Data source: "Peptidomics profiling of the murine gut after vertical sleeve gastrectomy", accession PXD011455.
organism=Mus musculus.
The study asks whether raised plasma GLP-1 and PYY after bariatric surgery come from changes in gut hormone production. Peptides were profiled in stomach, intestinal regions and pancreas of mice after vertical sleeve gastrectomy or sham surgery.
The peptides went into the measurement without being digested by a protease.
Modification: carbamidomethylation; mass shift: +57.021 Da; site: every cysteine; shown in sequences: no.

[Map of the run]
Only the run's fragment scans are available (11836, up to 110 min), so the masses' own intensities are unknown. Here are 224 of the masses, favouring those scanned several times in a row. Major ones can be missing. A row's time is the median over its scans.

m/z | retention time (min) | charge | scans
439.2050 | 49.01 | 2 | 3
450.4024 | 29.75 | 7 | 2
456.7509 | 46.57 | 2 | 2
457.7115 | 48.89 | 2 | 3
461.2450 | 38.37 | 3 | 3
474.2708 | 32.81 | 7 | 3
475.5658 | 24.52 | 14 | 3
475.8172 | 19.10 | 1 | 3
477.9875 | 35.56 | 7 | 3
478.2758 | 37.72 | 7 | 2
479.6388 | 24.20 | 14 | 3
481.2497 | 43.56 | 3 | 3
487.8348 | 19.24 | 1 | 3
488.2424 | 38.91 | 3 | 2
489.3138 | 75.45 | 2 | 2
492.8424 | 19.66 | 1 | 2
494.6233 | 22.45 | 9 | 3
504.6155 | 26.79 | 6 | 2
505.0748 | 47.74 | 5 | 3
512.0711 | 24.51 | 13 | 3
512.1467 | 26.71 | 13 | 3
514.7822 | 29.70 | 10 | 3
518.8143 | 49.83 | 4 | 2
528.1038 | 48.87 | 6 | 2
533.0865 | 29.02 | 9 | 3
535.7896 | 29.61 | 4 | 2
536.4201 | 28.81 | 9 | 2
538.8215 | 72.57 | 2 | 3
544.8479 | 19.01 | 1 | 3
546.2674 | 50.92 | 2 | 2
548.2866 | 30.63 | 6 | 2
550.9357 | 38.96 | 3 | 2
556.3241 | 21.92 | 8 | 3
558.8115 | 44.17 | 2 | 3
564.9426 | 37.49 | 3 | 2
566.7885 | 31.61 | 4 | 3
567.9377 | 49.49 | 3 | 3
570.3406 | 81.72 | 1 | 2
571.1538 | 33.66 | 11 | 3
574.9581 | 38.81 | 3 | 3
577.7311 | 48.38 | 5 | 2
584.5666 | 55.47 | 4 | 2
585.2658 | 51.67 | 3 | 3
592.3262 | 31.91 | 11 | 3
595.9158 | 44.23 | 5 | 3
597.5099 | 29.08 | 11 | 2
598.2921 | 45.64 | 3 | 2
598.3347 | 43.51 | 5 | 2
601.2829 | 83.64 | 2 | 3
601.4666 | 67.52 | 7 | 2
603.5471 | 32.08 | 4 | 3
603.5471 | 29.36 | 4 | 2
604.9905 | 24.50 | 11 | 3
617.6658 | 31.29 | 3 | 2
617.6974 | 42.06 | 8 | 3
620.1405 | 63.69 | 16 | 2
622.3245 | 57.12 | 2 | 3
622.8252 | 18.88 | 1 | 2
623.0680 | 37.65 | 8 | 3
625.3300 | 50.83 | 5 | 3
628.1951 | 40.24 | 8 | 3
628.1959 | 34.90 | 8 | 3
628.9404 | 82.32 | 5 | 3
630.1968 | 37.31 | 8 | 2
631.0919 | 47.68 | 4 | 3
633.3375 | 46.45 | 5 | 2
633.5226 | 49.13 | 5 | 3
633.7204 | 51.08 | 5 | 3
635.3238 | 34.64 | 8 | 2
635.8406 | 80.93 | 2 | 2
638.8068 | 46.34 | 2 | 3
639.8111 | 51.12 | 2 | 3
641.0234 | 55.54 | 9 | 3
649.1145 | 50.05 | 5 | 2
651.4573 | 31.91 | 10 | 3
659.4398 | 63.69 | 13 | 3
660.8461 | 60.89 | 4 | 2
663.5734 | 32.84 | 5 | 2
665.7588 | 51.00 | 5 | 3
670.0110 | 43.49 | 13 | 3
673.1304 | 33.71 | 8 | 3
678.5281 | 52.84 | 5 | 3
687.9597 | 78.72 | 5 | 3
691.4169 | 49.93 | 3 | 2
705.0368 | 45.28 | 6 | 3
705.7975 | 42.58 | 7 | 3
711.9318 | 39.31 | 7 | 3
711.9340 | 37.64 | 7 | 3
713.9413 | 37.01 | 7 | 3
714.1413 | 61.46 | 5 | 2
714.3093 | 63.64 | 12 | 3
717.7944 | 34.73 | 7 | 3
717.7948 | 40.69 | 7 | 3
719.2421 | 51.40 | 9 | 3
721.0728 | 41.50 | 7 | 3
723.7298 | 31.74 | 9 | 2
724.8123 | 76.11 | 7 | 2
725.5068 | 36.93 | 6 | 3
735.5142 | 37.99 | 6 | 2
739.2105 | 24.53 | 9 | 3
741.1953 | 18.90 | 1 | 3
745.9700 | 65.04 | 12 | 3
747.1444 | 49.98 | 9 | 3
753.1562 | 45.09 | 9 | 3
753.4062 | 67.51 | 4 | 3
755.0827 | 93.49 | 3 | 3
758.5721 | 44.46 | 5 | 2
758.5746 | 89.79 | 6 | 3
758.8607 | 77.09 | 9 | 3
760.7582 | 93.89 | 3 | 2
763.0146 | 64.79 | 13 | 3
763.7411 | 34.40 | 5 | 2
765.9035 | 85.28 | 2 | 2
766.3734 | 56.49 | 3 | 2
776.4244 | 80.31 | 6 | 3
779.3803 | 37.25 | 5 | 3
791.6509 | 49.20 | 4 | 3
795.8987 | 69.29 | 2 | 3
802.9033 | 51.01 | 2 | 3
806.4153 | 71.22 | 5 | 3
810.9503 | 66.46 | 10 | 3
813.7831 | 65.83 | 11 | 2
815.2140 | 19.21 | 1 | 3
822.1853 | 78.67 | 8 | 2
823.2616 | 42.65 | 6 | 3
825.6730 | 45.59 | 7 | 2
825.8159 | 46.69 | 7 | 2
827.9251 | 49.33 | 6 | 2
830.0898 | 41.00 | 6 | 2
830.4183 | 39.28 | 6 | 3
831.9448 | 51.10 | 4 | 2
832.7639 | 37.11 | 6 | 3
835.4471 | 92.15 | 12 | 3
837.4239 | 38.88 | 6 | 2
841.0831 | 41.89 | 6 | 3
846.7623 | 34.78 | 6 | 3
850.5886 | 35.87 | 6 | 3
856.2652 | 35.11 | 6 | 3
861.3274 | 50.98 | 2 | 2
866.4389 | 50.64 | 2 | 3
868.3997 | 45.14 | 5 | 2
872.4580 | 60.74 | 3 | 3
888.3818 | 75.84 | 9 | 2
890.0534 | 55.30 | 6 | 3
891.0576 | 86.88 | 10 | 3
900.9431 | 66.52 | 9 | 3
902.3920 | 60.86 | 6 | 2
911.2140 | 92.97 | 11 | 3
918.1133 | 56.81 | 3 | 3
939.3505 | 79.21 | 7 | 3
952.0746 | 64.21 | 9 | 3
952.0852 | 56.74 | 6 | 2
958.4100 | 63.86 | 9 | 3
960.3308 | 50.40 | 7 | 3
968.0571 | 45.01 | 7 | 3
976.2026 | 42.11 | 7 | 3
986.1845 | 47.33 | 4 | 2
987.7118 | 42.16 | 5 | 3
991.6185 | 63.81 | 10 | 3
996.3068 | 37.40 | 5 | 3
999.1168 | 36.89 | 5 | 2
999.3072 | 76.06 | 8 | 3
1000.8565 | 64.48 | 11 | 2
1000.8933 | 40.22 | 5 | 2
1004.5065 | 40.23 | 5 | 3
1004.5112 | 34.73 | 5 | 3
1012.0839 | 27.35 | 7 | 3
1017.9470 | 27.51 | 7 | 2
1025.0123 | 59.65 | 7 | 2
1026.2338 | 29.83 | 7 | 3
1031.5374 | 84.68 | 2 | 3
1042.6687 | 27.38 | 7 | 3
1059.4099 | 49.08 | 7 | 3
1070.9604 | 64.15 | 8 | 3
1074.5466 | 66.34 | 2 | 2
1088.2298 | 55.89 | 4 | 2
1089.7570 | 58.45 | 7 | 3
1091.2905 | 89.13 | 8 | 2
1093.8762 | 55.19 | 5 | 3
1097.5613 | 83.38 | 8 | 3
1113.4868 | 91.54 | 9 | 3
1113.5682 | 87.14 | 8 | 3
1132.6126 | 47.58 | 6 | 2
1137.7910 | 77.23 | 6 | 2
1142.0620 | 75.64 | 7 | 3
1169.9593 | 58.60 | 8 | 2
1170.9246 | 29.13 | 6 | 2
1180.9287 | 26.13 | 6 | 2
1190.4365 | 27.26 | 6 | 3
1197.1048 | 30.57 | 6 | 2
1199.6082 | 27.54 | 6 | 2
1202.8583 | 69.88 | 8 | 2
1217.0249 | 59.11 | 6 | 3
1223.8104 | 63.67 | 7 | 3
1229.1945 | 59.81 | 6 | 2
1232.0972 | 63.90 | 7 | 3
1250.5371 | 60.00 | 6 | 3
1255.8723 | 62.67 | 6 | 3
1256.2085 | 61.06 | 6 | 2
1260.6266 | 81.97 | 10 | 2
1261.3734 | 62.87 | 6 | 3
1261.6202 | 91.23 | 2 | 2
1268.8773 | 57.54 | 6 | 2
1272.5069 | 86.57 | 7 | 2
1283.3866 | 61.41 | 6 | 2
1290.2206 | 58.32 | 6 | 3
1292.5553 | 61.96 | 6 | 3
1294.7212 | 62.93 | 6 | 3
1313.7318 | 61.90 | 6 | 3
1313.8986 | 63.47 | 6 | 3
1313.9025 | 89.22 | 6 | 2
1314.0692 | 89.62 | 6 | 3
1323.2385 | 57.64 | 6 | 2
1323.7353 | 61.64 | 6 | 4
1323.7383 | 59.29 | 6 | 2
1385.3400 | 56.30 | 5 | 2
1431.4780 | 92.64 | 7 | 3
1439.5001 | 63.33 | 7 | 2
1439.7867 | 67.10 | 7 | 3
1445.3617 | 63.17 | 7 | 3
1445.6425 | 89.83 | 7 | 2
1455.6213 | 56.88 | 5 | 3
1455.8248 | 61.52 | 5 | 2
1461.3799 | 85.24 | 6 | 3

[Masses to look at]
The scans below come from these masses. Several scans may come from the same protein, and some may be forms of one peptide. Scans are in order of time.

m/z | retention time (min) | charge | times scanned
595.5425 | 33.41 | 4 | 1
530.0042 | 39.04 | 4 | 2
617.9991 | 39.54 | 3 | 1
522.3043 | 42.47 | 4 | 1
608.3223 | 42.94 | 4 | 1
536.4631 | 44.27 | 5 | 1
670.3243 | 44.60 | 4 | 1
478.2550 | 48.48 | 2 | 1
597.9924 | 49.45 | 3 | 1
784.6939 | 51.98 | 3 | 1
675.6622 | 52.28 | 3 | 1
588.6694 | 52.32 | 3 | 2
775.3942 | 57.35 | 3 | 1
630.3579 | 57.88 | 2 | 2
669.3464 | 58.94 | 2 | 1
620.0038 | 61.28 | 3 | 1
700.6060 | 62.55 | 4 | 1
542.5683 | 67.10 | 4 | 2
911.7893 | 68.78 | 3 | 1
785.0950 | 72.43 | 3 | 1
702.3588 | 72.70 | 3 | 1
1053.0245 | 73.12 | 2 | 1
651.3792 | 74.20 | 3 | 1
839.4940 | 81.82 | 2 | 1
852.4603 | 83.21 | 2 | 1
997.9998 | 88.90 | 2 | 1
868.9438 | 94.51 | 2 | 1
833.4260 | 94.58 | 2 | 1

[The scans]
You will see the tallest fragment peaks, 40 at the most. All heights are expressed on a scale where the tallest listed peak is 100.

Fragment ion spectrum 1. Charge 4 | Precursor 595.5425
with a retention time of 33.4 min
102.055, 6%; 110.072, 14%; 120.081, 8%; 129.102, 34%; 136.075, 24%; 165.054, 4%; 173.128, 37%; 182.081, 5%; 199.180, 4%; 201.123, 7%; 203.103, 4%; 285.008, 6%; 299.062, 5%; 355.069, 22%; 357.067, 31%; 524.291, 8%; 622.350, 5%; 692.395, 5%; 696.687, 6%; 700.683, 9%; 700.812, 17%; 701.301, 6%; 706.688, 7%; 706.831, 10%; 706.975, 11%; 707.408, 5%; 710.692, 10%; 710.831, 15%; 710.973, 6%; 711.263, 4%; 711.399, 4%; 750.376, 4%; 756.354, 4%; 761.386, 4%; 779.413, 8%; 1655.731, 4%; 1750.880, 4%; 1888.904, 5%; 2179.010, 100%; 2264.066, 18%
Best hit: SIPRAQAPASPYNDYEGRKGDS
Estimated confidence: 55%
From: Retinoic acid-induced protein 3 (Gprc5a, Q8BHL4), if the peptide is right
Fragment matches: imm(E) at 102.055 | imm(Y) at 136.075 | a2 at 173.128 | b2 at 201.123 | internal PRAQA at 524.291 | y12^2 at 700.812 | y15 at 1655.731 | y20 at 2179.010

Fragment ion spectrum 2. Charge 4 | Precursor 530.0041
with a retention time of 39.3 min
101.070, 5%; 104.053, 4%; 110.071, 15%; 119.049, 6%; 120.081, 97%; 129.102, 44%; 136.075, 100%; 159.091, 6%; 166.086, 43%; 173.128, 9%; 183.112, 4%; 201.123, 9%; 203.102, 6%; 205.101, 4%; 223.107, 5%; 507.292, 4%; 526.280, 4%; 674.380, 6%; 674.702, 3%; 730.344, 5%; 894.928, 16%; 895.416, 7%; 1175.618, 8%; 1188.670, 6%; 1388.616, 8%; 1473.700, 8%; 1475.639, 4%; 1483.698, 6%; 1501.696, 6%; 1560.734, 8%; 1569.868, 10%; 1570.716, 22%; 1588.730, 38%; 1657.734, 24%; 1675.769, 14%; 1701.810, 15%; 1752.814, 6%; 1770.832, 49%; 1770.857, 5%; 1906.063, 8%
Best hit: unknown

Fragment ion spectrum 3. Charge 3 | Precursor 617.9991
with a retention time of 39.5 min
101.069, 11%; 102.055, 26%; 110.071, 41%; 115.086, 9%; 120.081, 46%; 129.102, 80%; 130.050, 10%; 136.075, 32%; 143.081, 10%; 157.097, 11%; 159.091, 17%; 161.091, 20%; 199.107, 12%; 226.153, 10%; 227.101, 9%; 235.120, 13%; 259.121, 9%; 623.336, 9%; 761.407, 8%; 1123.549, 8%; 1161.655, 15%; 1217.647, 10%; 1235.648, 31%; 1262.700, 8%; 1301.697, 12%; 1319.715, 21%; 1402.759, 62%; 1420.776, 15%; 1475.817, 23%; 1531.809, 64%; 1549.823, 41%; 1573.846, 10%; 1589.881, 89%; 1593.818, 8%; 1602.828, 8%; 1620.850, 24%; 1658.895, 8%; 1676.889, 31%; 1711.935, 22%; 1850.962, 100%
Best hit: VVHKAVLDVAETGTEAAAA
Estimated confidence: 90%
From: Serine protease inhibitor A3N (Serpina3n, Q91WP6) (or a close relative)
Fragment matches: imm(E) at 102.055 | imm(H) at 110.071 | y2-18 at 143.081 | y2 at 161.091 | b12-17^2 at 623.336 | b11 at 1161.655 | b12 at 1262.700 | b13-18 at 1301.697 | b13 at 1319.715 | b14-18 at 1402.759 | b14 at 1420.776 | b15-18 at 1531.809 | b15 at 1549.823 | b16-18 at 1602.828 | b16 at 1620.850

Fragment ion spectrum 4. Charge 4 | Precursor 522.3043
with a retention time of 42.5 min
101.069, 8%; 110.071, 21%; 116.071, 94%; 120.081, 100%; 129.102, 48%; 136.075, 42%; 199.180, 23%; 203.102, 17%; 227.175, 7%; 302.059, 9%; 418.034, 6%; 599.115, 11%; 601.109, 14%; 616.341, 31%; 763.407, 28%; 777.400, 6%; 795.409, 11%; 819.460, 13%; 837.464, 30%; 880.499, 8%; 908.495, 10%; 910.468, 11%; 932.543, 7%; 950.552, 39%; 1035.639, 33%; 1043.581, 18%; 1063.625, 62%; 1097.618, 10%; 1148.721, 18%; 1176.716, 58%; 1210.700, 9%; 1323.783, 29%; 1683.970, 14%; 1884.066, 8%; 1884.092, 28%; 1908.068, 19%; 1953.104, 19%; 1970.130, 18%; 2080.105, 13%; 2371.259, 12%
Best hit: IIHRKTNSILFFGRISSP
Estimated confidence: 99%
From: Serpin B10 (Serpinb3b, Q8BHL1)
Fragment matches: imm(H) at 110.071 | y1 at 116.071 | imm(F) at 120.081 | a2 at 199.180 | y2 at 203.102 | b2 at 227.175 | y6 at 616.341 | y7 at 763.407 | y8 at 910.468 | b8-18 at 932.543 | b8 at 950.552 | a9 at 1035.639 | b9 at 1063.625 | a10 at 1148.721 | b10 at 1176.716 | b11 at 1323.783 | b14 at 1683.970 | b16 at 1884.092 | b17-18 at 1953.104

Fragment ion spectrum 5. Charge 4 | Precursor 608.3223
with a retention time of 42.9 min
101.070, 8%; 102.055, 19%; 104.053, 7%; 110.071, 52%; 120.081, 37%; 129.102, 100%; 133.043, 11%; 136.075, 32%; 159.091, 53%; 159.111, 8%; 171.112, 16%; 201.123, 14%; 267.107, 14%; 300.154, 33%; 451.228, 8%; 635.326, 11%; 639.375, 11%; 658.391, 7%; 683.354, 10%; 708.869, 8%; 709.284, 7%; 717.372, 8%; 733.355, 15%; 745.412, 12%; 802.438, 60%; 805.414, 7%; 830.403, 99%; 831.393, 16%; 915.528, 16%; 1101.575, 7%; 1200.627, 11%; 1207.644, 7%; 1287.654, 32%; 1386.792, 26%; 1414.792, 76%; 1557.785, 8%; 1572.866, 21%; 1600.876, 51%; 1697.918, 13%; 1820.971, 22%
Best hit: HEWKKLILTQHWPPTVCKE
Estimated confidence: 90%
From: Ribonuclease T2-B (Rnaset2b, C0HKG6)
Fragment matches: imm(Q) at 101.070 | imm(E) at 102.055 | imm(H) at 110.071 | imm(C(cam)) at 133.043 | imm(W) at 159.091 | b2 at 267.107 | b10^2 at 639.375 | internal PPTVCK at 683.354 | y6 at 733.355 | y7 at 830.403 | a11 at 1386.792 | b11 at 1414.792 | a12 at 1572.866 | b12 at 1600.876 | b13 at 1697.918

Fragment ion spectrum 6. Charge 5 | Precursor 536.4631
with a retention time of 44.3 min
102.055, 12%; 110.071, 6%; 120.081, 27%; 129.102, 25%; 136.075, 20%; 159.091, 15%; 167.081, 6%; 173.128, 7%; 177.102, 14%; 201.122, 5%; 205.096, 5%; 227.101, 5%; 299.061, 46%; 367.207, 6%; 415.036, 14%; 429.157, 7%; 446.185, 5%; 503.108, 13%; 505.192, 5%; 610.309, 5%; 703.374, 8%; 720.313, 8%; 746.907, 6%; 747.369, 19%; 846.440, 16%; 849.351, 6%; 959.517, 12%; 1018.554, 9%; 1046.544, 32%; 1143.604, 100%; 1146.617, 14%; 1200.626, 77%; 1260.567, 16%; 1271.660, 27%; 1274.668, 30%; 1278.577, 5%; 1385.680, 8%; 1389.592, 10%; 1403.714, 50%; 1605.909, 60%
Best hit: QMWISKPEYDEAGPSIVHRKCF
Estimated confidence: 90%
From: Actin, gamma-enteric smooth muscle (Actg2, P63268)
Fragment matches: imm(E) at 102.055 | imm(H) at 110.071 | imm(F) at 120.081 | imm(Y) at 136.075 | imm(W) at 159.091 | internal IS-28 at 173.128 | internal IS at 201.122 | internal PE at 227.101 | b3-17 at 429.157 | b3 at 446.185 | internal PEYD at 505.192 | y4 at 610.309 | y5 at 747.369 | y6 at 846.440 | y7 at 959.517 | y8 at 1046.544 | y9 at 1143.604 | y10 at 1200.626 | b10-18 at 1260.567 | y11 at 1271.660 | b10 at 1278.577 | b11-18 at 1389.592

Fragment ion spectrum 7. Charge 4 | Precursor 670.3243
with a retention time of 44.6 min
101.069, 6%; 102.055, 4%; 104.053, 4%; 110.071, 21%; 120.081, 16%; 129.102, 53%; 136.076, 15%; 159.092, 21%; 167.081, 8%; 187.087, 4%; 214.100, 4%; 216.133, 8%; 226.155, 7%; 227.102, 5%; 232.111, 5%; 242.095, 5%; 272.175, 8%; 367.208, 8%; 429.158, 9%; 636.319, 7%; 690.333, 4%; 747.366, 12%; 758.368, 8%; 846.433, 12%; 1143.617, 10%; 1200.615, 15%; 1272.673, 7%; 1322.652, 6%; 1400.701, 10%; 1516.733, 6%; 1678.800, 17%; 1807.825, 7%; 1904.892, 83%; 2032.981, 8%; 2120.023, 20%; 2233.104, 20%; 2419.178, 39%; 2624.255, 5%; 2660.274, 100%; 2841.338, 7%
The same neutral mass as scan 6, at another charge and at about the same time. Recurring here: scan 6's y5, y6, y9 and y10.
Best hit: QMWISKPEYDEAGPSIVHRKCF
Estimated confidence: 99%
From: Actin, gamma-enteric smooth muscle (Actg2, P63268)
Fragment matches: a1 at 101.069 | imm(E) at 102.055 | imm(M) at 104.053 | imm(H) at 110.071 | imm(F) at 120.081 | imm(Y) at 136.076 | imm(W) at 159.092 | internal SK at 216.133 | internal KP at 226.155 | internal PE at 227.102 | a2 at 232.111 | b2-18 at 242.095 | b3-17 at 429.158 | b18^3 at 690.333 | y5 at 747.366 | y13^2 at 758.368 | y6 at 846.433 | y9 at 1143.617 | y10 at 1200.615 | y12 at 1400.701 | y14 at 1678.800 | y15 at 1807.825 | y16 at 1904.892 | y17 at 2032.981 | y18 at 2120.023 | y19 at 2233.104 | y20 at 2419.178

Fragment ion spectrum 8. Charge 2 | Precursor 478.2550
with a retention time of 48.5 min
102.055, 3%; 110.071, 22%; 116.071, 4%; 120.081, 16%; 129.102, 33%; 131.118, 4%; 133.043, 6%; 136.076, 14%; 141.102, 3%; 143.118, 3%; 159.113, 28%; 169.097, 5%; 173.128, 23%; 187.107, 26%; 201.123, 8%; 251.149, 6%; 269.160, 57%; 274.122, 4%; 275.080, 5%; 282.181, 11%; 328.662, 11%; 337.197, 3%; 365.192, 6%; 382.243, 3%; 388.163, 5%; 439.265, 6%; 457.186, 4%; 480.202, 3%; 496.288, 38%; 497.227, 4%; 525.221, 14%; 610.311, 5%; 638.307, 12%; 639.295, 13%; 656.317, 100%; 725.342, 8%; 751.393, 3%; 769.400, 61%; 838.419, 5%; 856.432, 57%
Best hit: VSICGGIHL
Estimated confidence: 99%
From: Gastrokine-2 (Gkn2, Q9CQS6)
Fragment matches: imm(H) at 110.071 | imm(C(cam)) at 133.043 | a2 at 159.113 | b2-18 at 169.097 | internal SI-28 at 173.128 | b2 at 187.107 | internal SI at 201.123 | y2-18 at 251.149 | y2 at 269.160 | internal IC at 274.122 | internal CGG at 275.080 | b3-18 at 282.181 | y6^2 at 328.662 | internal GGIH at 365.192 | y3 at 382.243 | internal ICGG at 388.163 | y4 at 439.265 | y5 at 496.288 | y6 at 656.317 | y7 at 769.400 | y8-18 at 838.419 | y8 at 856.432

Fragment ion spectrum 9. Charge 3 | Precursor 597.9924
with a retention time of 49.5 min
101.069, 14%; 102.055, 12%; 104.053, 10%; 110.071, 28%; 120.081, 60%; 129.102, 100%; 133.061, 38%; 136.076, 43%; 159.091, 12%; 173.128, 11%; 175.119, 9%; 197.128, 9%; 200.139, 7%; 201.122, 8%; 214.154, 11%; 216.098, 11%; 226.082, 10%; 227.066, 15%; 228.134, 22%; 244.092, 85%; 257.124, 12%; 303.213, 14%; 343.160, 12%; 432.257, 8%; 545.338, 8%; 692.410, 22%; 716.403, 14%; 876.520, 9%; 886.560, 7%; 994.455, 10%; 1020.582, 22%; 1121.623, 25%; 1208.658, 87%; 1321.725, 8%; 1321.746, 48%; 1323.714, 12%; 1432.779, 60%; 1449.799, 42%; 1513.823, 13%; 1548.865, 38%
Best hit: DQVQISTGSALFIEKR
Estimated confidence: 99%
From: Serine protease inhibitor A3N (Serpina3n, Q91WP6)
Fragment matches: imm(E) at 102.055 | imm(F) at 120.081 | internal IS-28 at 173.128 | y1 at 175.119 | internal QV-28 at 200.139 | internal IS at 201.122 | a2 at 216.098 | b2-18 at 226.082 | b2-17 at 227.066 | internal QV at 228.134 | b2 at 244.092 | y2 at 303.213 | b3 at 343.160 | y3 at 432.257 | y4 at 545.338 | y5 at 692.410 | y13-18^2 at 716.403 | y7 at 876.520 | y9 at 1020.582 | y10 at 1121.623 | y11 at 1208.658 | y12 at 1321.746 | y13-17 at 1432.779 | y13 at 1449.799 | y14 at 1548.865

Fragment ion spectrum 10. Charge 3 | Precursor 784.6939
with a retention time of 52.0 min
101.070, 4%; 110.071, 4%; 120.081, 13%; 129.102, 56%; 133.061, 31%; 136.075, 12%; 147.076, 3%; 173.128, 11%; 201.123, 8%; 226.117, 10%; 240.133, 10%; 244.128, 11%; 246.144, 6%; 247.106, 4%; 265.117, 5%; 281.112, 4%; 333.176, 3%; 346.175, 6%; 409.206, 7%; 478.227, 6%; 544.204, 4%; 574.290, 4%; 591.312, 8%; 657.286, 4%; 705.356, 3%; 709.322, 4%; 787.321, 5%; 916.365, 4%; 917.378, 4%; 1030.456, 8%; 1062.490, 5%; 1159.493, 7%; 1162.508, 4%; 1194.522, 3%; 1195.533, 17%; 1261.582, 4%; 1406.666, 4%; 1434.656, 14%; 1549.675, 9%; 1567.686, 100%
Best hit: YTVNINGNDGNVDGSGQQSVSIN
Estimated confidence: 90%
From: Gastrokine-1 (Gkn1, Q9CR36)
Fragment matches: imm(Q) at 101.070 | y1 at 133.061 | imm(Y) at 136.075 | y2 at 246.144 | b2-18 at 247.106 | b2 at 265.117 | y3 at 333.176 | b3-18 at 346.175 | b4 at 478.227 | b5-17 at 574.290 | b5 at 591.312 | b6 at 705.356 | b10-18 at 1030.456 | b11 at 1162.508 | b12 at 1261.582

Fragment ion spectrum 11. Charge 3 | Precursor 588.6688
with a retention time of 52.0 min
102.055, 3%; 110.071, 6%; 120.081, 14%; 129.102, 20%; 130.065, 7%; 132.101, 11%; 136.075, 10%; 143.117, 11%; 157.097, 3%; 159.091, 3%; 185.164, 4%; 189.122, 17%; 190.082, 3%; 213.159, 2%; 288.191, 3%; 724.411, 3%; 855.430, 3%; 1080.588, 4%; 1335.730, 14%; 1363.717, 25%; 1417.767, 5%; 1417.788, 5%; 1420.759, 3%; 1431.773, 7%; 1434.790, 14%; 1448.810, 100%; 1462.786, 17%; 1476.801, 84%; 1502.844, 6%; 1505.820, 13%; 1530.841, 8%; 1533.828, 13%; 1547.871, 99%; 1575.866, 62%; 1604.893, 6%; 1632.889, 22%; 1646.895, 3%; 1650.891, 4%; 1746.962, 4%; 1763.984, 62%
Best hit: (pyro)-QQASERRLKPWLVGL
Estimated confidence: 90%
From: Small integral membrane protein 24 (Smim24, Q0VG18)
Fragment matches: imm(E) at 102.055 | y1 at 132.101 | imm(W) at 159.091 | y2 at 189.122 | y3 at 288.191 | b9 at 1080.588 | a11 at 1335.730 | b11 at 1363.717 | a12 at 1448.810 | b12 at 1476.801 | a13 at 1547.871 | b13 at 1575.866 | a14 at 1604.893 | b14 at 1632.889 | precursor at 1763.984

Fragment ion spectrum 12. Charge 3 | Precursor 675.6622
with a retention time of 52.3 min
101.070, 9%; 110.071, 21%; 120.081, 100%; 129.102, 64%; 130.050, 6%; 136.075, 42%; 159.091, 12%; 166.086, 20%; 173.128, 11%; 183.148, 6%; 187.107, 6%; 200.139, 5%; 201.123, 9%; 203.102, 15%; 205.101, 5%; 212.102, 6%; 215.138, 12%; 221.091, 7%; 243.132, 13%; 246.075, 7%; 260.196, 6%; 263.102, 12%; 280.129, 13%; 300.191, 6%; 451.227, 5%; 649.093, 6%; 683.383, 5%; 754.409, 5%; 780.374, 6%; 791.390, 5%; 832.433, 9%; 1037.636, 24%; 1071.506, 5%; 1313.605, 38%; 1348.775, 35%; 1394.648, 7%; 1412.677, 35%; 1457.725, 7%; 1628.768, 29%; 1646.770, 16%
Best hit: LEEAKNHYQAEVFSVNF
Estimated confidence: 90%
From: Alpha-1-antitrypsin 1-2 (Serpina1b, P22599) (or a close relative)
Fragment matches: imm(Q) at 101.070 | imm(H) at 110.071 | imm(F) at 120.081 | imm(Y) at 136.075 | y1 at 166.086 | internal SV at 187.107 | internal AK at 200.139 | a2 at 215.138 | b2 at 243.132 | y2-17 at 263.102 | y2 at 280.129 | b13^2 at 780.374 | b11 at 1313.605 | b12-18 at 1394.648 | b12 at 1412.677 | b14-18 at 1628.768 | b14 at 1646.770

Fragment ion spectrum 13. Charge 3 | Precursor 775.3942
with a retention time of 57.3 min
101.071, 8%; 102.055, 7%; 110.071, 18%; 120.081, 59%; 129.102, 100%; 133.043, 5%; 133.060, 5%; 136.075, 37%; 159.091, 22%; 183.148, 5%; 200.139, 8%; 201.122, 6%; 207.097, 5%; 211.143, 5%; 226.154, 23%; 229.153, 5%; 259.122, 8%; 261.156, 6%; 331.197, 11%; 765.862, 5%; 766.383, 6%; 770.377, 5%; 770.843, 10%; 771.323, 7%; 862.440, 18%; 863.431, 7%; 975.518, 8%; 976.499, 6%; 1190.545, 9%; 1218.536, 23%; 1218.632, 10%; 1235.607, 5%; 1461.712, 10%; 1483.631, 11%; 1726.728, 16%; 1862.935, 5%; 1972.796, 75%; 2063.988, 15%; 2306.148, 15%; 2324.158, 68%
Best hit: GVYVRATDLKDWVQETMAKN
Estimated confidence: 90%
From: Haptoglobin (Hp, Q61646)
Fragment matches: imm(Q) at 101.071 | imm(E) at 102.055 | a2 at 129.102 | y1 at 133.060 | imm(Y) at 136.075 | imm(W) at 159.091 | y2 at 261.156 | b8 at 862.440 | b9 at 975.518 | b11 at 1218.632 | b18 at 2063.988 | precursor at 2324.158

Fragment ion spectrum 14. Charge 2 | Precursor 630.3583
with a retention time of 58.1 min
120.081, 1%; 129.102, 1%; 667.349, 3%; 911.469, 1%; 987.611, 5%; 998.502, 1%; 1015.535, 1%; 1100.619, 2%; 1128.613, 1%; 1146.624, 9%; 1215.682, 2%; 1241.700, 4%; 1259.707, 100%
Best hit: (ac)-TERRVPFSLL
Estimated confidence: 90%
From: Heat shock protein beta-1 (Hspb1, P14602)
Fragment matches: imm(F) at 120.081 | b5-17 at 667.349 | b7-17 at 911.469 | y8 at 987.611 | b8-17 at 998.502 | b8 at 1015.535 | a9 at 1100.619 | b9 at 1128.613 | precursor at 1259.707

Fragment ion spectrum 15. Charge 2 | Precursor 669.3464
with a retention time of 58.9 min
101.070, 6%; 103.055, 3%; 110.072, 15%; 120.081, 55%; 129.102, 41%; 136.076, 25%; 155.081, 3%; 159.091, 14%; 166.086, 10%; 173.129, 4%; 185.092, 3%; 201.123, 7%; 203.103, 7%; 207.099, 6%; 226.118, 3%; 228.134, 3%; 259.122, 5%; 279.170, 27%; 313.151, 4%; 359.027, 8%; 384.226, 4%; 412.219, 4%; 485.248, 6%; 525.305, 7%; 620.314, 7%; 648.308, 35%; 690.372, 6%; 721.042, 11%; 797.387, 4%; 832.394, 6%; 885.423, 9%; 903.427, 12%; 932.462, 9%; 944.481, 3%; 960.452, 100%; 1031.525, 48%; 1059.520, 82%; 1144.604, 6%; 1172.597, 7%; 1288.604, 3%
Best hit: DRNVYPSAGVLF
Estimated confidence: 99%
From: Epsilon-sarcoglycan (Sgce, O70258)
Fragment matches: imm(F) at 120.081 | imm(Y) at 136.076 | y1 at 166.086 | internal PS at 185.092 | internal AGV at 228.134 | y2 at 279.170 | internal PSAG at 313.151 | internal PSAGV at 412.219 | b4 at 485.248 | internal PSAGVL at 525.305 | a5 at 620.314 | b5 at 648.308 | b7 at 832.394 | b8-18 at 885.423 | b8 at 903.427 | a9 at 932.462 | b9 at 960.452 | a10 at 1031.525 | b10 at 1059.520 | a11 at 1144.604 | b11 at 1172.597

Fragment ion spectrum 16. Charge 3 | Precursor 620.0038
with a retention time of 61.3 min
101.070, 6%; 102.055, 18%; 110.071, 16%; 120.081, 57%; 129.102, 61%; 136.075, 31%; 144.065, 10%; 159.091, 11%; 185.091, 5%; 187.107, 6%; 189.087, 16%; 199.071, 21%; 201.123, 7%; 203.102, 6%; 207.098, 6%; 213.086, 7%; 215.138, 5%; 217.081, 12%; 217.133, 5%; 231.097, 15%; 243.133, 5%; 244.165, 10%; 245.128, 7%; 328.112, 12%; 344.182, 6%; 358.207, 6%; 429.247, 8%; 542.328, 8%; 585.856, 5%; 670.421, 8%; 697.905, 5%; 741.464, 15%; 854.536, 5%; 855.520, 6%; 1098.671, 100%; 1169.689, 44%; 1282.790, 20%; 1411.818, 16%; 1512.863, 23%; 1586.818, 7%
Best hit: DTETEIAPFIAKIANPK
Estimated confidence: 99%
From: Serine protease inhibitor A3N (Serpina3n, Q91WP6)
Fragment matches: imm(E) at 102.055 | imm(F) at 120.081 | y1-18 at 129.102 | a2 at 189.087 | b2-18 at 199.071 | internal TE-28 at 203.102 | internal TE-18 at 213.086 | internal EI-28 at 215.138 | b2 at 217.081 | internal PF-28 at 217.133 | internal TE at 231.097 | internal EI at 243.133 | y2 at 244.165 | internal PF at 245.128 | b3-18 at 328.112 | internal TEI at 344.182 | y3 at 358.207 | y4 at 429.247 | y5 at 542.328 | y6 at 670.421 | y13-17^2 at 697.905 | y7 at 741.464 | y8 at 854.536 | y10 at 1098.671 | y11 at 1169.689 | y12 at 1282.790 | y13 at 1411.818 | y14 at 1512.863

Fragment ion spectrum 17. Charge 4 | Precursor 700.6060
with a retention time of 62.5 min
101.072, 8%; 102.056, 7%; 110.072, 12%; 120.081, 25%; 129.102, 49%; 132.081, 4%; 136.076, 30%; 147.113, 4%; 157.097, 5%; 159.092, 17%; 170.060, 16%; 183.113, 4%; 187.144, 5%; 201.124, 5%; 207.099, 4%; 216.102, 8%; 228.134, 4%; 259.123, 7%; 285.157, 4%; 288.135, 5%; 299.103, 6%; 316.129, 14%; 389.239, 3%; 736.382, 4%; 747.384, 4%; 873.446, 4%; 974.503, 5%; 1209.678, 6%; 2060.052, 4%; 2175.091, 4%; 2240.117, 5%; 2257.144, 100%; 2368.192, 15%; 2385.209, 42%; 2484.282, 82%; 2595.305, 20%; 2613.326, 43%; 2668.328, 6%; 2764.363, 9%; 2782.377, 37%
Best hit: WEVQPATFRCVTDRLAIQFGNYK
Estimated confidence: 90%
From: Biglycan (Bgn, P28653)
Fragment matches: imm(Q) at 101.072 | imm(E) at 102.056 | imm(F) at 120.081 | y1-18 at 129.102 | imm(Y) at 136.076 | y1 at 147.113 | imm(W) at 159.092 | internal VT-18 at 183.113 | internal VT at 201.124 | internal VQ at 228.134 | a2 at 288.135 | b2 at 316.129 | y10 at 1209.678 | y19-17 at 2240.117 | y19 at 2257.144 | y20-17 at 2368.192 | y20 at 2385.209 | y21 at 2484.282 | y22-18 at 2595.305 | y22 at 2613.326

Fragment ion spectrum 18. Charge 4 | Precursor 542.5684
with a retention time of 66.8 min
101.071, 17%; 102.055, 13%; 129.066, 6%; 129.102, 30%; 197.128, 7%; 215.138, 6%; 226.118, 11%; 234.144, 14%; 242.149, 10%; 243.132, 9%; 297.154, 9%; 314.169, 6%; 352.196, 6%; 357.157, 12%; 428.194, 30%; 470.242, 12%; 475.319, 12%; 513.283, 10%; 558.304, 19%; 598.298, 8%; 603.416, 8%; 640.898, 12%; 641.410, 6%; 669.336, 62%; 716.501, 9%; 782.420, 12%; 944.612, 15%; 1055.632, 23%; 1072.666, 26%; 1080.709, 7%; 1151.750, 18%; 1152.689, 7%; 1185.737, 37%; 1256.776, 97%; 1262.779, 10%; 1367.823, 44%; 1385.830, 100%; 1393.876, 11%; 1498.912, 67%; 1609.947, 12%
Best hit: APGAMLQIEALQEVLKKLKS
Estimated confidence: 99%
From: Cocaine- and amphetamine-regulated transcript protein (Cartpt, P56388)
Fragment matches: imm(Q) at 101.071 | imm(E) at 102.055 | internal GA at 129.066 | internal IE-28 at 215.138 | b3 at 226.118 | y2 at 234.144 | internal LQ at 242.149 | internal IE at 243.132 | b4 at 297.154 | internal IEA at 314.169 | internal PGAM at 357.157 | b5 at 428.194 | internal PGAML at 470.242 | y4 at 475.319 | internal PGAMLQ at 598.298 | y5 at 603.416 | b7 at 669.336 | y6 at 716.501 | b8 at 782.420 | y8 at 944.612 | y9-17 at 1055.632 | y9 at 1072.666 | y12-18 at 1367.823 | y12 at 1385.830 | y13 at 1498.912 | y14-17 at 1609.947

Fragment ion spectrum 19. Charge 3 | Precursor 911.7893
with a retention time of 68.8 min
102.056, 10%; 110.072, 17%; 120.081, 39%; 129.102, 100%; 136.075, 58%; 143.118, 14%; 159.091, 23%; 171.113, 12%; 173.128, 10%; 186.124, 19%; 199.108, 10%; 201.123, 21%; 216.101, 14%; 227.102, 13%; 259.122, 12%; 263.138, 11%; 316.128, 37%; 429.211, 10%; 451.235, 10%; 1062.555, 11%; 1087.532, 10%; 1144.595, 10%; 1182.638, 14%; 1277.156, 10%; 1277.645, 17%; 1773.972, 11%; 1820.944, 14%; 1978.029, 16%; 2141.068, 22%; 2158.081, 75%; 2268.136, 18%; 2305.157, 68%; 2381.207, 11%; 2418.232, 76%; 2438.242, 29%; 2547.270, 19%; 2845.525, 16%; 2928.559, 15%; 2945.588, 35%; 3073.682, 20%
Best hit: WEIFPNTFRCVYVRSAIQLGNY
Estimated confidence: 90%
From: Decorin (Dcn, P28654)
Fragment matches: imm(E) at 102.056 | imm(F) at 120.081 | imm(Y) at 136.075 | internal LG-28 at 143.118 | imm(W) at 159.091 | internal LG at 171.113 | internal VY at 263.138 | b2 at 316.128 | b3 at 429.211 | y18-17 at 2141.068 | y18 at 2158.081 | b18 at 2268.136 | y19 at 2305.157 | b19 at 2381.207 | y20 at 2418.232 | b20 at 2438.242 | y21 at 2547.270

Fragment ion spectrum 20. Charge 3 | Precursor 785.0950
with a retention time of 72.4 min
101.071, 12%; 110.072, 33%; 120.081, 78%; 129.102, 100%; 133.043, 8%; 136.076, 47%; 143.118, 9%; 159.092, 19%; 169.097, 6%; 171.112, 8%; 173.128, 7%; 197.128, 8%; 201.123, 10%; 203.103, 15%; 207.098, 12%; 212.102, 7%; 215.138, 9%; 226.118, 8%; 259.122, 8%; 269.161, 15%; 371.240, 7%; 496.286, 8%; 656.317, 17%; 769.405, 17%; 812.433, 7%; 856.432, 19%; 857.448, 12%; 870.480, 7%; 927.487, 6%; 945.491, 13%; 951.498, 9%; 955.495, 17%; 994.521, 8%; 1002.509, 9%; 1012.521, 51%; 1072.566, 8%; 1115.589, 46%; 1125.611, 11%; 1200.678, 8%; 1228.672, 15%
Relative to scan 8, this peptide measures about 1397.77 Da heavier. The peaks in common include scan 8's y2, y5, y6, y7 and y8.
Best hit: STGACAKVGLLGILGVSICGGIHL
Estimated confidence: 90%
From: Gastrokine-2 (Gkn2, Q9CQS6)
Fragment matches: imm(H) at 110.072 | imm(C(cam)) at 133.043 | y2 at 269.161 | y5 at 496.286 | y6 at 656.317 | y7 at 769.405 | y8 at 856.432 | b10 at 945.491 | y9 at 955.495 | y10-18 at 994.521 | y10 at 1012.521 | b12 at 1115.589 | y11 at 1125.611 | a13 at 1200.678 | b13 at 1228.672

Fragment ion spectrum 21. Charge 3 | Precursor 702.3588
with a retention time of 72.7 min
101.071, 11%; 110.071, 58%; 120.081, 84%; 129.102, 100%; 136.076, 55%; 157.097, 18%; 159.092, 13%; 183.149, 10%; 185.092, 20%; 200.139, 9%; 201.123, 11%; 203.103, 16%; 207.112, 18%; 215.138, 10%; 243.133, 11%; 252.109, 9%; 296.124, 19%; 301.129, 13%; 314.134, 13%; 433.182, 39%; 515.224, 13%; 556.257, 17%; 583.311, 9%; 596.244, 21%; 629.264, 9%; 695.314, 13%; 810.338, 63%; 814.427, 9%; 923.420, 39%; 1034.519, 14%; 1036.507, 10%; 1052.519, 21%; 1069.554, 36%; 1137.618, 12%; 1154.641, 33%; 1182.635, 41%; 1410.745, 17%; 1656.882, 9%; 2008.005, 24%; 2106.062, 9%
Best hit: PSELEKALSNLIDVYHNY
Estimated confidence: 99%
From: Protein S100-A8 (S100a8, P27005)
Fragment matches: imm(H) at 110.071 | imm(Y) at 136.076 | a2 at 157.097 | b2 at 185.092 | internal KA at 200.139 | internal LS at 201.123 | internal EL-28 at 215.138 | internal EL at 243.133 | internal HN at 252.109 | y2 at 296.124 | internal YH at 301.129 | b3 at 314.134 | y3 at 433.182 | internal DVYH at 515.224 | b5 at 556.257 | b11-17^2 at 583.311 | y4 at 596.244 | y5 at 695.314 | y6 at 810.338 | y7 at 923.420 | y8 at 1036.507 | b10-17 at 1052.519 | b10 at 1069.554 | a11 at 1154.641 | b11 at 1182.635 | b13 at 1410.745 | y17 at 2008.005

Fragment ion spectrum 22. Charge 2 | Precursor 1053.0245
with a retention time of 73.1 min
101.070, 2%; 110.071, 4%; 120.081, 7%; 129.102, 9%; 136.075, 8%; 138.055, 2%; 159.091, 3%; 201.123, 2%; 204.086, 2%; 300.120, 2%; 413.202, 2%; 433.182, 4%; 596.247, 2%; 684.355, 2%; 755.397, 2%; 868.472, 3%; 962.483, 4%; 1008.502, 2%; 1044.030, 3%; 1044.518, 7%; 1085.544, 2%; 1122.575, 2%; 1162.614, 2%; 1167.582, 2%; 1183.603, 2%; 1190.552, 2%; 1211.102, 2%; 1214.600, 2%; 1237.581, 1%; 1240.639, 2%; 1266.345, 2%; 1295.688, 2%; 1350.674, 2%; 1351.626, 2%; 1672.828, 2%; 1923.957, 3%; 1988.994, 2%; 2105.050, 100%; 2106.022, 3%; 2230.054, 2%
Best hit: PSELEKALSNLIDVYHNY
Estimated confidence: 90%
From: Protein S100-A8 (S100a8, P27005)
Fragment matches: imm(H) at 110.071 | imm(Y) at 136.075 | y3 at 433.182 | y4 at 596.247 | b6 at 684.355 | b7 at 755.397 | b8 at 868.472 | b17^2 at 962.483 | precursor-18^2 at 1044.030 | precursor-17^2 at 1044.518 | y10 at 1237.581 | y11 at 1350.674 | b17 at 1923.957 | precursor at 2105.050

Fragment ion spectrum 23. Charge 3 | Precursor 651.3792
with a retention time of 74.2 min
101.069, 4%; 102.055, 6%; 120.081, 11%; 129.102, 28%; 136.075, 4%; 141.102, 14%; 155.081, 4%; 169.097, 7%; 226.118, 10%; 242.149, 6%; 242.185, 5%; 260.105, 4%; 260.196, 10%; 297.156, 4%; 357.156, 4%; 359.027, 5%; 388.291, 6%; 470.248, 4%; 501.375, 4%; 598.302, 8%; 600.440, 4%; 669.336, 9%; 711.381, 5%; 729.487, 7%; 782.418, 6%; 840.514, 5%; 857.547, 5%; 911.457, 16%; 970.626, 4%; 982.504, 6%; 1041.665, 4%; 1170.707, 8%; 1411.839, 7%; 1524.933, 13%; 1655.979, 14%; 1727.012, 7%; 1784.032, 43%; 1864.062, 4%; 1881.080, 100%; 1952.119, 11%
Compared with scan 18, the neutral mass is about 215.13 Da lighter. Shared peaks include scan 18's b3, b4, b7 and b8. Moved by the same mass: that scan's y4 to 260.196 (y2 here), y5 to 388.291 (y3 here), y6 to 501.375 (y4 here), y8 to 729.487 (y6 here), y9 to 857.547 (y7 here).
Best hit: APGAMLQIEALQEVLKKL
Estimated confidence: 99%
From: Cocaine- and amphetamine-regulated transcript protein (Cartpt, P56388)
Fragment matches: imm(E) at 102.055 | a2 at 141.102 | internal PG at 155.081 | b2 at 169.097 | b3 at 226.118 | internal LQ at 242.149 | y2-18 at 242.185 | internal GAM at 260.105 | y2 at 260.196 | b4 at 297.156 | internal PGAM at 357.156 | y3 at 388.291 | y4 at 501.375 | internal PGAMLQ at 598.302 | y5 at 600.440 | b7 at 669.336 | y6 at 729.487 | b8 at 782.418 | y7-17 at 840.514 | y7 at 857.547 | b9 at 911.457 | y8 at 970.626 | b10 at 982.504 | y9 at 1041.665 | y10 at 1170.707 | y12 at 1411.839 | y13 at 1524.933 | y14 at 1655.979 | y15 at 1727.012 | y16 at 1784.032 | y17-17 at 1864.062 | y17 at 1881.080 | precursor at 1952.119

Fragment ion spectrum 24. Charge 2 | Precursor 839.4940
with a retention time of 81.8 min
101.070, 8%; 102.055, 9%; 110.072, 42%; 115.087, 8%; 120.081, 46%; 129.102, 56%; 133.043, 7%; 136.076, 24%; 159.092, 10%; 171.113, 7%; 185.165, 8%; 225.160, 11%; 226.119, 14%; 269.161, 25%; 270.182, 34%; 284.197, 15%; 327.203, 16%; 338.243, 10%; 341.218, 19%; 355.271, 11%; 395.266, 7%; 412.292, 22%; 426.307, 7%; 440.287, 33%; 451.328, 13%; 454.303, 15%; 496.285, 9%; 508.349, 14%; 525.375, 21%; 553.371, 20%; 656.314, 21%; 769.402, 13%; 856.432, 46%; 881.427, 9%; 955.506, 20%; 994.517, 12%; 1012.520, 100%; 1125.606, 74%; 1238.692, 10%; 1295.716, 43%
Relative to scan 20, the neutral mass is about 675.29 Da lighter. Recurring here: that scan's y2, y5, y6, y7, y8, y9, y10 and y11. Shifted by that mass: scan 20's b13 to 553.371 (b6 here).
Best hit: VGLLGILGVSICGGIHL
Estimated confidence: 99%
From: Gastrokine-2 (Gkn2, Q9CQS6)
Fragment matches: imm(H) at 110.072 | a2 at 129.102 | imm(C(cam)) at 133.043 | internal GL at 171.113 | y2 at 269.161 | b3 at 270.182 | internal GLL at 284.197 | internal GLLG at 341.218 | a5 at 412.292 | b5 at 440.287 | y5 at 496.285 | a6 at 525.375 | b6 at 553.371 | y6 at 656.314 | y7 at 769.402 | y8 at 856.432 | y9 at 955.506 | y10-18 at 994.517 | y10 at 1012.520 | y11 at 1125.606 | y12 at 1238.692 | y13 at 1295.716

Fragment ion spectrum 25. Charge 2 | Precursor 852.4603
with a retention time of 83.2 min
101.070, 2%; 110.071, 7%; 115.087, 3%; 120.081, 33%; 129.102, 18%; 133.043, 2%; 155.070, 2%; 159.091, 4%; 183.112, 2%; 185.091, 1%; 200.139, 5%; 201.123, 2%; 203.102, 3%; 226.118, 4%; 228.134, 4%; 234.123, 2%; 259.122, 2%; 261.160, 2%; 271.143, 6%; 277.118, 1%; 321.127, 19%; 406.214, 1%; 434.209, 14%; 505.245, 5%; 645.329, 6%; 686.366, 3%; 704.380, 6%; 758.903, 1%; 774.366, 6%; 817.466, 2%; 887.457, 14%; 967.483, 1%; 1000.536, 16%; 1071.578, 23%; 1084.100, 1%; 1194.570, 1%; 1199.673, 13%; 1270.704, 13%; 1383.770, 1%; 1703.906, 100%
Best hit: (ac)-MFLAKAILEGADRGLG
Estimated confidence: 99%
From: Calpain small subunit 2 (Capns2, Q9D7J7)
Fragment matches: imm(F) at 120.081 | internal AK at 200.139 | y3-18 at 228.134 | internal FL at 261.160 | b2 at 321.127 | a3 at 406.214 | b3 at 434.209 | b4 at 505.245 | y7 at 645.329 | b6-18 at 686.366 | b6 at 704.380 | y8 at 774.366 | b7 at 817.466 | y9 at 887.457 | y10 at 1000.536 | y11 at 1071.578 | y12 at 1199.673 | y13 at 1270.704 | y14 at 1383.770 | precursor at 1703.906

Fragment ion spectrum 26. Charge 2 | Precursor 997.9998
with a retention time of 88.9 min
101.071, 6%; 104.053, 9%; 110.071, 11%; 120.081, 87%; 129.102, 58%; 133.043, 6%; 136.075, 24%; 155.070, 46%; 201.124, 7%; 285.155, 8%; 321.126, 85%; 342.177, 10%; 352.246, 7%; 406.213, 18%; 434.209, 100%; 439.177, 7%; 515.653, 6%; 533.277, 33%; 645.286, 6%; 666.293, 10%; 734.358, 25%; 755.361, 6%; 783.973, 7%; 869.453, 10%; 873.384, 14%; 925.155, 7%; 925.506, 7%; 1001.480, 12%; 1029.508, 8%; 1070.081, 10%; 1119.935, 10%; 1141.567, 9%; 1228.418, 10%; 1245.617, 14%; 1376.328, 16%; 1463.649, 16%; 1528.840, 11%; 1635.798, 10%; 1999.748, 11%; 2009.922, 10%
Best hit: (ac)-MFLVNSFLKGGGGGGGGGGLGGG
Estimated confidence: 90%
From: Calpain small subunit 1 (Capns1, O88456)
Fragment matches: imm(M) at 104.053 | imm(F) at 120.081 | y4-18 at 285.155 | b2 at 321.126 | a3 at 406.213 | b3 at 434.209 | b4 at 533.277 | y10 at 645.286 | b6 at 734.358 | y14 at 873.384 | y15 at 1001.480 | b18 at 1635.798

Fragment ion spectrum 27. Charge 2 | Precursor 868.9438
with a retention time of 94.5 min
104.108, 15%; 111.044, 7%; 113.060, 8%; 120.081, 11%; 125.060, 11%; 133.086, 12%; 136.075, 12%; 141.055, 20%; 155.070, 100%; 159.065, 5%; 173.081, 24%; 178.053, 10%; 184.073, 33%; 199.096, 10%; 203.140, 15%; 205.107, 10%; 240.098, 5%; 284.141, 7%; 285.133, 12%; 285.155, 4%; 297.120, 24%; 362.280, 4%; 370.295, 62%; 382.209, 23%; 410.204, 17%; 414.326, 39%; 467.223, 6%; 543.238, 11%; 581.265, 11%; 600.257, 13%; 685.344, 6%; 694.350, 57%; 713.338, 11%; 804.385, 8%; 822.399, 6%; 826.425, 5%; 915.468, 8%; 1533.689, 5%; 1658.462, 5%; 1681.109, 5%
Best hit: (pyro)-QQGLGNLQPWMQGLIA
Estimated confidence: 99%
From: PDZK1-interacting protein 1 (Pdzk1ip1, Q9CQH0)
Fragment matches: y2 at 203.140 | b2 at 240.098 | internal LGN at 285.155 | b3 at 297.120 | a4 at 382.209 | b4 at 410.204 | b5 at 467.223 | internal QPWM at 543.238 | b6 at 581.265 | internal PWMQG at 600.257 | b7 at 694.350 | internal PWMQGL at 713.338 | b8-18 at 804.385 | b8 at 822.399 | y8 at 915.468

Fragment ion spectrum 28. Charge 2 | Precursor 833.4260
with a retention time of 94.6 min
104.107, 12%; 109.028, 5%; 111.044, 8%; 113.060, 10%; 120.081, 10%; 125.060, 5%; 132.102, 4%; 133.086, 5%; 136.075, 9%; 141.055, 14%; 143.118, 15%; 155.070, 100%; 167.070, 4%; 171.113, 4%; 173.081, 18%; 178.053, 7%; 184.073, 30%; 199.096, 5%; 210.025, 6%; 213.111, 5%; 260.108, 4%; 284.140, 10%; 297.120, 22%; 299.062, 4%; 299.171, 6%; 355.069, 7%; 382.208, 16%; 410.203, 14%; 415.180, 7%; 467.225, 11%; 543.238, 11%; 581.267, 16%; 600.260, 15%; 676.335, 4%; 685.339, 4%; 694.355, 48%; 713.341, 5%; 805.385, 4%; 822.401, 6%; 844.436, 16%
Relative to scan 27, this peptide measures about 71.04 Da lighter. Shared peaks include that scan's b3, b4, b5, b6, b7 and b8. Moved by the same mass: that scan's y2 to 132.102 (y1 here), y8 to 844.436 (y7 here).
Best hit: (pyro)-QQGLGNLQPWMQGLI
Estimated confidence: 99%
From: PDZK1-interacting protein 1 (Pdzk1ip1, Q9CQH0)
Fragment matches: y1 at 132.102 | b3 at 297.120 | internal QGL at 299.171 | a4 at 382.208 | b4 at 410.203 | internal PWM at 415.180 | b5 at 467.225 | internal QPWM at 543.238 | b6 at 581.267 | internal PWMQG at 600.260 | b7-18 at 676.335 | b7 at 694.355 | internal PWMQGL at 713.341 | b8-17 at 805.385 | b8 at 822.401 | y7 at 844.436

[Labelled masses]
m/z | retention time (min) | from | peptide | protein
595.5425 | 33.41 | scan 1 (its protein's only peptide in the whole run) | SIPRAQAPASPYNDYEGRKGDS (uncertain) | Gprc5a, if the peptide is right (rests on one peptide)
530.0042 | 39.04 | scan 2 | no label | -
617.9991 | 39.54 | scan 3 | VVHKAVLDVAETGTEAAAA | Serpina3n (or a close relative)
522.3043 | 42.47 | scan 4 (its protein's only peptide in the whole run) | IIHRKTNSILFFGRISSP | Serpinb3b (rests on one peptide)
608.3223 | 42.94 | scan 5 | HEWKKLILTQHWPPTVCKE | Rnaset2b
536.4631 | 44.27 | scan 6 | QMWISKPEYDEAGPSIVHRKCF | Actg2
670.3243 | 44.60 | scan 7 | QMWISKPEYDEAGPSIVHRKCF | Actg2
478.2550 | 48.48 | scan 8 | VSICGGIHL | Gkn2
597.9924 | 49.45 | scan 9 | DQVQISTGSALFIEKR | Serpina3n
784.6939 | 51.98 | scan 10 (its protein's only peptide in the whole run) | YTVNINGNDGNVDGSGQQSVSIN | Gkn1 (rests on one peptide)
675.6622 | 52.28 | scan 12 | LEEAKNHYQAEVFSVNF | Serpina1b (or a close relative)
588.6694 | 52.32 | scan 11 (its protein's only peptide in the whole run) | (pyro)-QQASERRLKPWLVGL | Smim24 (rests on one peptide)
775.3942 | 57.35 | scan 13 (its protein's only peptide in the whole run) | GVYVRATDLKDWVQETMAKN | Hp (rests on one peptide)
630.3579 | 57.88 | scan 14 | (ac)-TERRVPFSLL | Hspb1
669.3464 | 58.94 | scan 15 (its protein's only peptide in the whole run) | DRNVYPSAGVLF | Sgce (rests on one peptide)
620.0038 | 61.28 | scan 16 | DTETEIAPFIAKIANPK | Serpina3n
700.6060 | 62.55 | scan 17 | WEVQPATFRCVTDRLAIQFGNYK | Bgn
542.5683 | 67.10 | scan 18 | APGAMLQIEALQEVLKKLKS | Cartpt
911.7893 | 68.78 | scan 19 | WEIFPNTFRCVYVRSAIQLGNY | Dcn
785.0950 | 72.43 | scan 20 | STGACAKVGLLGILGVSICGGIHL | Gkn2
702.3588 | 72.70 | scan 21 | PSELEKALSNLIDVYHNY | S100a8
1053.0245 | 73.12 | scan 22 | PSELEKALSNLIDVYHNY | S100a8
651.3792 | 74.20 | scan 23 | APGAMLQIEALQEVLKKL | Cartpt
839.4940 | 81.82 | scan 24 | VGLLGILGVSICGGIHL | Gkn2
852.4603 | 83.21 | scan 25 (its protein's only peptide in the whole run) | (ac)-MFLAKAILEGADRGLG | Capns2 (rests on one peptide)
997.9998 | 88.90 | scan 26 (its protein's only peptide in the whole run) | (ac)-MFLVNSFLKGGGGGGGGGGLGGG | Capns1 (rests on one peptide)
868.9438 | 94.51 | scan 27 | (pyro)-QQGLGNLQPWMQGLIA | Pdzk1ip1
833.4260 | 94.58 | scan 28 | (pyro)-QQGLGNLQPWMQGLI | Pdzk1ip1

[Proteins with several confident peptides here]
- Scans 3, 9 and 16: 3 peptides of Serine protease inhibitor A3N (Serpina3n, Q91WP6). These scans cover residues 129-144, 355-373 and 402-418 of its 418 residues. 1 of the peptides could also come from a close relative.
- Scans 8, 20 and 24: 3 peptides of Gastrokine-2 (Gkn2, Q9CQS6). These scans cover residues 161-184 of its 184 residues.
- Scans 18 and 23: 2 peptides of Cocaine- and amphetamine-regulated transcript protein (Cartpt, P56388). These scans cover residues 60-79 of its 129 residues.
- Scans 27 and 28: 2 peptides of PDZK1-interacting protein 1 (Pdzk1ip1, Q9CQH0). These scans cover residues 21-36 of its 114 residues.